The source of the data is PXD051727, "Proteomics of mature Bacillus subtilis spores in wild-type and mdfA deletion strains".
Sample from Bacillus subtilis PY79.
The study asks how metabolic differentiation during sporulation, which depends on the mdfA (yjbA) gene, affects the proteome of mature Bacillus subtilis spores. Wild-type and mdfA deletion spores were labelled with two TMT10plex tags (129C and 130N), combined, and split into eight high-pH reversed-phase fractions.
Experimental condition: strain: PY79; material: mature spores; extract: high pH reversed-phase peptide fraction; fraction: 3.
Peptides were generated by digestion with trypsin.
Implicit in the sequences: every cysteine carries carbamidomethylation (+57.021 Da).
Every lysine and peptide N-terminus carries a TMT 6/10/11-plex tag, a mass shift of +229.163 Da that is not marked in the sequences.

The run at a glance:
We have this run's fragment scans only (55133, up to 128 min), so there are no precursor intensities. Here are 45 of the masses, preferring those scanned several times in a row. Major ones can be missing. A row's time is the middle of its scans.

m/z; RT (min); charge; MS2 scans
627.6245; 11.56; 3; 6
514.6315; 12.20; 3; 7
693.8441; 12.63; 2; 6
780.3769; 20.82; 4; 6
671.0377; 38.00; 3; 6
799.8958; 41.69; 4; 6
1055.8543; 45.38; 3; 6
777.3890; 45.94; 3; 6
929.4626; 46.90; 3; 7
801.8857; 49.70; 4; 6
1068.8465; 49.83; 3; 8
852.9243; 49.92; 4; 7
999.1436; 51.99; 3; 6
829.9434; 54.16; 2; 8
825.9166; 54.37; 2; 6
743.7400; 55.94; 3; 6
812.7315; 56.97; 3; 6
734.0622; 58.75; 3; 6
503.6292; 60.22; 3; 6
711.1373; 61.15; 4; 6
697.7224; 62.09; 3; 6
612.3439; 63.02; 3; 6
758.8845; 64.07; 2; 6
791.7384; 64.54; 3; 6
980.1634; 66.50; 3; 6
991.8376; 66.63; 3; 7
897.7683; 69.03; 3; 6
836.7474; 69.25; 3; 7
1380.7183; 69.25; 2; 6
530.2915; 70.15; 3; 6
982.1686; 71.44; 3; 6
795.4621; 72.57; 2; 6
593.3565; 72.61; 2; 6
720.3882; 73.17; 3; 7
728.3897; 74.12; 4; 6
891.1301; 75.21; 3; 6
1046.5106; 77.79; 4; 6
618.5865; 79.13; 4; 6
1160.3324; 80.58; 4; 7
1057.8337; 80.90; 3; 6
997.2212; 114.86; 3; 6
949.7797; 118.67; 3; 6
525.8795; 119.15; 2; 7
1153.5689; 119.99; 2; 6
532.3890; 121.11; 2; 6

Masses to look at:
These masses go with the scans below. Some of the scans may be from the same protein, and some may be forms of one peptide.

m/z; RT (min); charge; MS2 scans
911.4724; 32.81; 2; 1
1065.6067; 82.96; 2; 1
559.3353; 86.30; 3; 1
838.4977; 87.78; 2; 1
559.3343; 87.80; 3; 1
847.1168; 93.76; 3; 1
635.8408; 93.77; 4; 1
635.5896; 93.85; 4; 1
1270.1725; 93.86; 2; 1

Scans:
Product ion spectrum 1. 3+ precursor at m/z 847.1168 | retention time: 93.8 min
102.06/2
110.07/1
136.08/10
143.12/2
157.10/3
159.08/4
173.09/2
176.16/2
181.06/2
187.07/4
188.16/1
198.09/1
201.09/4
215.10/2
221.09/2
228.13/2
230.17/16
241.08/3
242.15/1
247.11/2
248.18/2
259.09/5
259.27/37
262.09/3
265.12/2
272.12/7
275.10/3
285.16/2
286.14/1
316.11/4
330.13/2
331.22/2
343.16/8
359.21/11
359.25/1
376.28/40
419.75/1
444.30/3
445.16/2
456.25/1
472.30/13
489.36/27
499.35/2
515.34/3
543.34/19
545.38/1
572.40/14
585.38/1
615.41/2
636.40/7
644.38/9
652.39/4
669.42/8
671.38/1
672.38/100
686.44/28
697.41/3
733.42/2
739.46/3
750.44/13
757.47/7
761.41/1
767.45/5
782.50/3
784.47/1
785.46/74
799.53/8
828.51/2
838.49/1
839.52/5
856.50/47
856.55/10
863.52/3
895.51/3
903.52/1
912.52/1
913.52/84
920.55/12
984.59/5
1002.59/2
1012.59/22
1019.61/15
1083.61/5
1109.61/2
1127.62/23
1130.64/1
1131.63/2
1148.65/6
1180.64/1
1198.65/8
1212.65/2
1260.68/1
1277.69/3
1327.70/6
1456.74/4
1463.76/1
Rank 1: ELAEIAGVDAEEYGLNM(+15.99)LK (high)
From: Manganese-dependent inorganic pyrophosphatase (ppaC, P37487)
Fragment assignments: 102.06: imm E | 136.08: imm Y | 157.10: internal GV | 159.08: internal DA-28 | 173.09: internal AE-28 | 187.07: internal DA | 201.09: internal AE | 215.10: internal VD | 221.09: internal YG | 228.13: internal LN | 230.17: intact tag | 241.08: internal EE-18 | 242.15: internal IAG | 259.09: internal EE | 262.09: internal NM(+15.99) | 272.12: internal GVD | 285.16: internal GLN | 286.14: internal VDA | 316.11: internal DAE | 330.13: internal AEE | 331.22: a1 | 343.16: internal AGVD | 359.21: b1 | 359.25: y1-17 | 376.28: y1 | 444.30: a2 | 445.16: internal DAEE | 472.30: b2 | 489.36: y2 | 515.34: a3 | 543.34: b3 | 572.40: y3-64 | 636.40: y3 | 644.38: a4 | 672.38: b4 | 686.44: y4-64 | 733.42: y4-17 | 750.44: y4 | 757.47: a5 | 767.45: b5-18 | 785.46: b5 | 799.53: y5-64 | 828.51: a6 | 838.49: b6-18 | 856.50: b6 | 856.55: y6-64 | 863.52: y5 | 895.51: b7-18 | 903.52: y6-17 | 913.52: b7 | 920.55: y6 | 984.59: a8 | 1012.59: b8 | 1019.61: y7-64 | 1083.61: y7 | 1109.61: b9-18 | 1127.62: b9 | 1148.65: y8-64 | 1180.64: b10-18 | 1198.65: b10 | 1212.65: y8 | 1277.69: y9-64 | 1327.70: b11 | 1456.74: b12 | 1463.76: y11-64

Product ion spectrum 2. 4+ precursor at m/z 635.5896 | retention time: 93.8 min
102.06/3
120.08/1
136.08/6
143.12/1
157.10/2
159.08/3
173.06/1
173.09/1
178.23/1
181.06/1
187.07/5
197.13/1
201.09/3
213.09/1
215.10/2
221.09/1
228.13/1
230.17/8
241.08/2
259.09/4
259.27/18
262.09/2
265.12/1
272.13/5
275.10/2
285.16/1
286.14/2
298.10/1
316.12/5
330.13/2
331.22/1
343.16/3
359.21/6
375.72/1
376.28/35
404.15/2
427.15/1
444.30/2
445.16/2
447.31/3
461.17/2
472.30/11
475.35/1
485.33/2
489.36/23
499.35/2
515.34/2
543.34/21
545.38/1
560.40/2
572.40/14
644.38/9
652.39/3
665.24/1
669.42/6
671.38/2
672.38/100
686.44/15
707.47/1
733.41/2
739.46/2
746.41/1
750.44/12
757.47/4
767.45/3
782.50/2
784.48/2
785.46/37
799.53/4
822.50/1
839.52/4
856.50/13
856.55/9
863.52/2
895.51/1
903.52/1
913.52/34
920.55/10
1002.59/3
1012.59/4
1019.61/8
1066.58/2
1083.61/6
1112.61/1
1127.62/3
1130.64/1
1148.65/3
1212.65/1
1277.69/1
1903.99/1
The same neutral mass as scan 1, at another charge and at about the same time. Recurring here: that scan's b9, y1, y2, y4, y5, y6, y7 and y8.
Rank 1: ELAEIAGVDAEEYGLNM(+15.99)LK (high)
From: Manganese-dependent inorganic pyrophosphatase (ppaC, P37487)
Fragment assignments: 102.06: imm E | 136.08: imm Y | 157.10: internal GV | 159.08: internal DA-28 | 173.09: internal AE-28 | 187.07: internal DA | 201.09: internal AE | 215.10: internal VD | 221.09: internal YG | 228.13: internal LN | 230.17: intact tag | 241.08: internal EE-18 | 259.09: internal EE | 262.09: internal NM(+15.99) | 272.13: internal GVD | 285.16: internal GLN | 286.14: internal VDA | 298.10: internal DAE-18 | 316.12: internal DAE | 330.13: internal AEE | 331.22: a1 | 343.16: internal AGVD | 359.21: b1 | 375.72: y4^2 | 376.28: y1 | 444.30: a2 | 445.16: internal DAEE | 472.30: b2 | 489.36: y2 | 515.34: a3 | 543.34: b3 | 572.40: y3-64 | 644.38: a4 | 672.38: b4 | 686.44: y4-64 | 733.41: y4-17 | 750.44: y4 | 757.47: a5 | 767.45: b5-18 | 785.46: b5 | 799.53: y5-64 | 856.50: b6 | 856.55: y6-64 | 863.52: y5 | 895.51: b7-18 | 903.52: y6-17 | 913.52: b7 | 920.55: y6 | 1012.59: b8 | 1019.61: y7-64 | 1066.58: y7-17 | 1083.61: y7 | 1127.62: b9 | 1148.65: y8-64 | 1212.65: y8 | 1277.69: y9-64

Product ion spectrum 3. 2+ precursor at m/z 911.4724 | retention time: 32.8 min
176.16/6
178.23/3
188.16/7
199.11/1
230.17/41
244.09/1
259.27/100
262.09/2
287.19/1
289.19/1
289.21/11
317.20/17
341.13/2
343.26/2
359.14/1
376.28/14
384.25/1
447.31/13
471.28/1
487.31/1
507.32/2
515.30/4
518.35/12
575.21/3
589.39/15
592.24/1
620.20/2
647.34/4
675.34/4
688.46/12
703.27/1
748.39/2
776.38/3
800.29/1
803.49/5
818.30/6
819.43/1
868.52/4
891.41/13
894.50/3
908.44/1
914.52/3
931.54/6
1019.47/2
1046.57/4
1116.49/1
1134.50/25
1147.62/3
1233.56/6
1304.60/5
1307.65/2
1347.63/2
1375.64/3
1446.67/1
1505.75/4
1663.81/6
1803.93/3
Rank 1: SPTCTDQDVAAAK (high)
From: Manganese-dependent inorganic pyrophosphatase (ppaC, P37487)
Fragment assignments: 199.11: internal PT | 230.17: intact tag | 244.09: internal DQ | 262.09: internal TC | 289.21: a1 | 317.20: b1 | 341.13: internal PTC-18 | 359.14: internal PTC | 376.28: y1 | 447.31: y2 | 487.31: a3 | 515.30: b3 | 518.35: y3 | 575.21: internal PTCTD | 589.39: y4 | 647.34: a4 | 675.34: b4 | 688.46: y5 | 703.27: internal PTCTDQ | 748.39: a5 | 776.38: b5 | 803.49: y6 | 891.41: b6 | 914.52: y7-17 | 931.54: y7 | 1019.47: b7 | 1046.57: y8 | 1116.49: b8-18 | 1134.50: b8 | 1147.62: y9 | 1233.56: b9 | 1304.60: b10 | 1307.65: y10 | 1375.64: b11 | 1446.67: b12 | 1505.75: y12

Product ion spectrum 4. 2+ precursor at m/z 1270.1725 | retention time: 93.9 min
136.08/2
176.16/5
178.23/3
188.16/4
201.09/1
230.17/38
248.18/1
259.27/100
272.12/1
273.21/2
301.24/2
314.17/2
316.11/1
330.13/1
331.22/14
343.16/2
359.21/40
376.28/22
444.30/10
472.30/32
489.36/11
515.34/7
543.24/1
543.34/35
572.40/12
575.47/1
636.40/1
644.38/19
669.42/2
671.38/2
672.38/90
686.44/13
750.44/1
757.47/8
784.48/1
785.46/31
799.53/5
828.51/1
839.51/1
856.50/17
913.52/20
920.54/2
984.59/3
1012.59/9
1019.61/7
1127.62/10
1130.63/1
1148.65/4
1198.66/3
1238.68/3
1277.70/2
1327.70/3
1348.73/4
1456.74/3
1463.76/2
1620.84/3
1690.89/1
The same neutral mass as scan 2, in a different charge state and at about the same time. Recurring here: that scan's b6, b7, b8, b9, y1, y2, y4 and y6.
Rank 1: ELAEIAGVDAEEYGLNM(+15.99)LK (high)
From: Manganese-dependent inorganic pyrophosphatase (ppaC, P37487)
Fragment assignments: 136.08: imm Y | 201.09: internal AE | 230.17: intact tag | 272.12: internal GVD | 314.17: internal LAE | 316.11: internal DAE | 330.13: internal AEE | 331.22: a1 | 343.16: internal AGVD | 359.21: b1 | 376.28: y1 | 444.30: a2 | 472.30: b2 | 489.36: y2 | 515.34: a3 | 543.34: b3 | 572.40: y3-64 | 636.40: y3 | 644.38: a4 | 672.38: b4 | 686.44: y4-64 | 750.44: y4 | 757.47: a5 | 785.46: b5 | 799.53: y5-64 | 828.51: a6 | 856.50: b6 | 913.52: b7 | 920.54: y6 | 984.59: a8 | 1012.59: b8 | 1019.61: y7-64 | 1127.62: b9 | 1148.65: y8-64 | 1198.66: b10 | 1277.70: y9-64 | 1327.70: b11 | 1348.73: y10-64 | 1456.74: b12 | 1463.76: y11-64 | 1690.89: y14-64

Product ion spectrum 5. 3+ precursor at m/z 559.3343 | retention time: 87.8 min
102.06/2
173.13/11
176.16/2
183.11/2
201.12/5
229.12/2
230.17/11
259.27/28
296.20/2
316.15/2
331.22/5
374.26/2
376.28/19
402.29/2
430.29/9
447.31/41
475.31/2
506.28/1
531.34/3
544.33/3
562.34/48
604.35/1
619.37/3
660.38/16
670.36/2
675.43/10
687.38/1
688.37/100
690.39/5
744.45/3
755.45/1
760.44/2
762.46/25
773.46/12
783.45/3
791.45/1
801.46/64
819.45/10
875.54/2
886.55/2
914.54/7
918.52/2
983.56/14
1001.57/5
Rank 1: TVEELISLDAK (high)
From: Manganese-dependent inorganic pyrophosphatase (ppaC, P37487)
Fragment assignments: 102.06: imm E | 173.13: internal IS-28 | 183.11: internal IS-18 | 201.12: internal IS | 229.12: internal VE | 230.17: intact tag | 316.15: internal SLD | 331.22: b1 | 376.28: y1 | 402.29: a2 | 430.29: b2 | 447.31: y2 | 531.34: a3 | 544.33: y3-18 | 562.34: y3 | 660.38: a4 | 670.36: b4-18 | 675.43: y4 | 688.37: b4 | 744.45: y5-18 | 762.46: y5 | 773.46: a5 | 783.45: b5-18 | 801.46: b5 | 875.54: y6 | 886.55: a6 | 914.54: b6 | 983.56: b7-18 | 1001.57: b7

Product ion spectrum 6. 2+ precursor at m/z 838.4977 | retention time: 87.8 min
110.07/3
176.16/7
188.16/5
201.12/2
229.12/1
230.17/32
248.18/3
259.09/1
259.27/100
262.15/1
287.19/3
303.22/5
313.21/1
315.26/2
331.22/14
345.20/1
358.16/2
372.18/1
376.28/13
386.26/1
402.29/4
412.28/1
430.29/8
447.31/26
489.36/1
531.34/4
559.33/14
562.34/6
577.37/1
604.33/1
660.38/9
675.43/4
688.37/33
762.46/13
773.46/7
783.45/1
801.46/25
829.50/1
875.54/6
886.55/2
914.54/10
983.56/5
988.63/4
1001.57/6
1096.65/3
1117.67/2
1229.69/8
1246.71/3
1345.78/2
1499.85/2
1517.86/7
The same neutral mass as scan 5, in a different charge state and at about the same time. Recurring here: that scan's b6, b7, y1, y2, y3, y4, y5 and y6.
Rank 1: TVEELISLDAK (high)
From: Manganese-dependent inorganic pyrophosphatase (ppaC, P37487)
Fragment assignments: 201.12: internal IS | 229.12: internal VE | 230.17: intact tag | 259.09: internal EE | 303.22: a1 | 331.22: b1 | 358.16: internal VEE | 372.18: internal EEL | 376.28: y1 | 402.29: a2 | 412.28: b2-18 | 430.29: b2 | 447.31: y2 | 531.34: a3 | 559.33: b3 | 562.34: y3 | 660.38: a4 | 675.43: y4 | 688.37: b4 | 762.46: y5 | 773.46: a5 | 783.45: b5-18 | 801.46: b5 | 829.50: precursor-18^2 | 875.54: y6 | 886.55: a6 | 914.54: b6 | 983.56: b7-18 | 988.63: y7 | 1001.57: b7 | 1096.65: b8-18 | 1117.67: y8 | 1229.69: b9 | 1246.71: y9 | 1345.78: y10

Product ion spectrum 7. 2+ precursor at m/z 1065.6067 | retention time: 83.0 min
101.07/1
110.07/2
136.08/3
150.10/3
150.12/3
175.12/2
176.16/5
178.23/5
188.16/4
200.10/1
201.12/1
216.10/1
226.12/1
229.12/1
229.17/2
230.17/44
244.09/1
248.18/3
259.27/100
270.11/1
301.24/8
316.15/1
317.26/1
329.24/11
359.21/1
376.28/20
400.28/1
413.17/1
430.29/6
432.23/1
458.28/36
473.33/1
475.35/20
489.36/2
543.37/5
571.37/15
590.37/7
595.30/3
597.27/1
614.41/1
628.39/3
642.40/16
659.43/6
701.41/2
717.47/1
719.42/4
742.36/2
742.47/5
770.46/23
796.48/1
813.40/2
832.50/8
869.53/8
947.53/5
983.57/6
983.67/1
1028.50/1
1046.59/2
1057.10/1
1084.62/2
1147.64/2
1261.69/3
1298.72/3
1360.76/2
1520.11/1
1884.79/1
Rank 1: VEIAQVNTVDIEDVK (high)
From: Manganese-dependent inorganic pyrophosphatase (ppaC, P37487)
Fragment assignments: 101.07: imm Q | 200.10: internal AQ | 201.12: internal TV | 216.10: internal NT | 229.12: internal DI | 230.17: intact tag | 301.24: a1 | 316.15: internal TVD | 329.24: b1 | 376.28: y1 | 430.29: a2 | 458.28: b2 | 475.35: y2 | 543.37: a3 | 571.37: b3 | 590.37: y3 | 614.41: a4 | 642.40: b4 | 701.41: y4-18 | 719.42: y4 | 742.47: a5 | 770.46: b5 | 832.50: y5 | 869.53: b6 | 947.53: y6 | 983.57: b7 | 1046.59: y7 | 1057.10: precursor-17^2 | 1084.62: b8 | 1147.64: y8 | 1261.69: y9 | 1298.72: b10 | 1360.76: y10

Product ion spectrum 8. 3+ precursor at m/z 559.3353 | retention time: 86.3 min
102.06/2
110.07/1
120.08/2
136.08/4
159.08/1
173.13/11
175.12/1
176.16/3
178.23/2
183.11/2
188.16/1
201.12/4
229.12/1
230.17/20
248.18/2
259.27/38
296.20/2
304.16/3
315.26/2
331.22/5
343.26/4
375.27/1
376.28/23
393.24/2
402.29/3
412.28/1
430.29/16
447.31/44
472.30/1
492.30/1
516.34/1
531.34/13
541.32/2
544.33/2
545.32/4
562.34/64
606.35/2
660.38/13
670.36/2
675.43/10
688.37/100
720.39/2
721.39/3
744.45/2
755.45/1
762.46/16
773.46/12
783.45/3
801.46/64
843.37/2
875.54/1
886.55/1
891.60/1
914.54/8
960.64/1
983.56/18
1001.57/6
The same precursor as scan 5. Recurring here: that scan's b6, b7, y1, y2, y3, y4, y5 and y6.
Rank 1: TVEELISLDAK (high)
From: Manganese-dependent inorganic pyrophosphatase (ppaC, P37487)
Fragment assignments: 102.06: imm E | 173.13: internal IS-28 | 183.11: internal IS-18 | 201.12: internal IS | 229.12: internal VE | 230.17: intact tag | 331.22: b1 | 376.28: y1 | 402.29: a2 | 412.28: b2-18 | 430.29: b2 | 447.31: y2 | 531.34: a3 | 541.32: b3-18 | 544.33: y3-18 | 545.32: y3-17 | 562.34: y3 | 660.38: a4 | 670.36: b4-18 | 675.43: y4 | 688.37: b4 | 744.45: y5-18 | 762.46: y5 | 773.46: a5 | 783.45: b5-18 | 801.46: b5 | 875.54: y6 | 886.55: a6 | 914.54: b6 | 983.56: b7-18 | 1001.57: b7

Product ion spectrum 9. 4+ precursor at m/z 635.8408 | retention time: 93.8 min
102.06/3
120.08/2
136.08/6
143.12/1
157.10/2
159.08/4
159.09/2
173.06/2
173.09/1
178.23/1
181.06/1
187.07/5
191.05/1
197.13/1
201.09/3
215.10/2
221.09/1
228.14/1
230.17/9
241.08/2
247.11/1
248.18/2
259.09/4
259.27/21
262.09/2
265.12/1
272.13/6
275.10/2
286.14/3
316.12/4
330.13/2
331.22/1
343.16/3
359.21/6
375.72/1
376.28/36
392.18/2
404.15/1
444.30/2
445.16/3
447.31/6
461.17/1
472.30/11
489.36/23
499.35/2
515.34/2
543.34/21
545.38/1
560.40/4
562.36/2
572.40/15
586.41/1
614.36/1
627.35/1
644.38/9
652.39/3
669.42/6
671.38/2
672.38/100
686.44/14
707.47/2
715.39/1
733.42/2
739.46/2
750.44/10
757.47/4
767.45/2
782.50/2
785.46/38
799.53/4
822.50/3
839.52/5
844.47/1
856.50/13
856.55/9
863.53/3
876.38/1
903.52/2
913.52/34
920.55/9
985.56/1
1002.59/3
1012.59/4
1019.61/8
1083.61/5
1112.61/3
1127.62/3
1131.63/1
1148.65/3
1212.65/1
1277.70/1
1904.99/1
Rank 1: ELAEIAGVDAEEYGLNM(+15.99)LK picked at isotope +1 (high)
From: Manganese-dependent inorganic pyrophosphatase (ppaC, P37487)
Fragment assignments: 102.06: imm E | 136.08: imm Y | 157.10: internal GV | 159.08: internal DA-28 | 173.09: internal AE-28 | 187.07: internal DA | 201.09: internal AE | 215.10: internal VD | 221.09: internal YG | 228.14: internal LN | 230.17: intact tag | 241.08: internal EE-18 | 259.09: internal EE | 262.09: internal NM(+15.99) | 272.13: internal GVD | 286.14: internal VDA | 316.12: internal DAE | 330.13: internal AEE | 331.22: a1 | 343.16: internal AGVD | 359.21: b1 | 375.72: y4^2 | 376.28: y1 | 444.30: a2 | 445.16: internal DAEE | 472.30: b2 | 489.36: y2 | 515.34: a3 | 543.34: b3 | 572.40: y3-64 | 644.38: a4 | 672.38: b4 | 686.44: y4-64 | 733.42: y4-17 | 750.44: y4 | 757.47: a5 | 767.45: b5-18 | 785.46: b5 | 799.53: y5-64 | 856.50: b6 | 856.55: y6-64 | 863.53: y5 | 903.52: y6-17 | 913.52: b7 | 920.55: y6 | 1012.59: b8 | 1019.61: y7-64 | 1083.61: y7 | 1127.62: b9 | 1148.65: y8-64 | 1212.65: y8 | 1277.70: y9-64

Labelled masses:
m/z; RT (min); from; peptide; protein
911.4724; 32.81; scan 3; SPTCTDQDVAAAK; ppaC
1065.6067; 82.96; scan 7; VEIAQVNTVDIEDVK; ppaC
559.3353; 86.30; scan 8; TVEELISLDAK; ppaC
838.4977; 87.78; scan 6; TVEELISLDAK; ppaC
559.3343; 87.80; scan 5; TVEELISLDAK; ppaC
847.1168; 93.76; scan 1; ELAEIAGVDAEEYGLNM(+15.99)LK; ppaC
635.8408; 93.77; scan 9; ELAEIAGVDAEEYGLNM(+15.99)LK picked at isotope +1; ppaC
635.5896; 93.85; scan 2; ELAEIAGVDAEEYGLNM(+15.99)LK; ppaC
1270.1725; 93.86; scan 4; ELAEIAGVDAEEYGLNM(+15.99)LK; ppaC

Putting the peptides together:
- Scans 1, 2, 3, 4, 5, 6, 7, 8 and 9: 4 peptides of Manganese-dependent inorganic pyrophosphatase (ppaC, P37487). These scans cover residues 155-186, 195-205 and 214-228 of its 309 residues.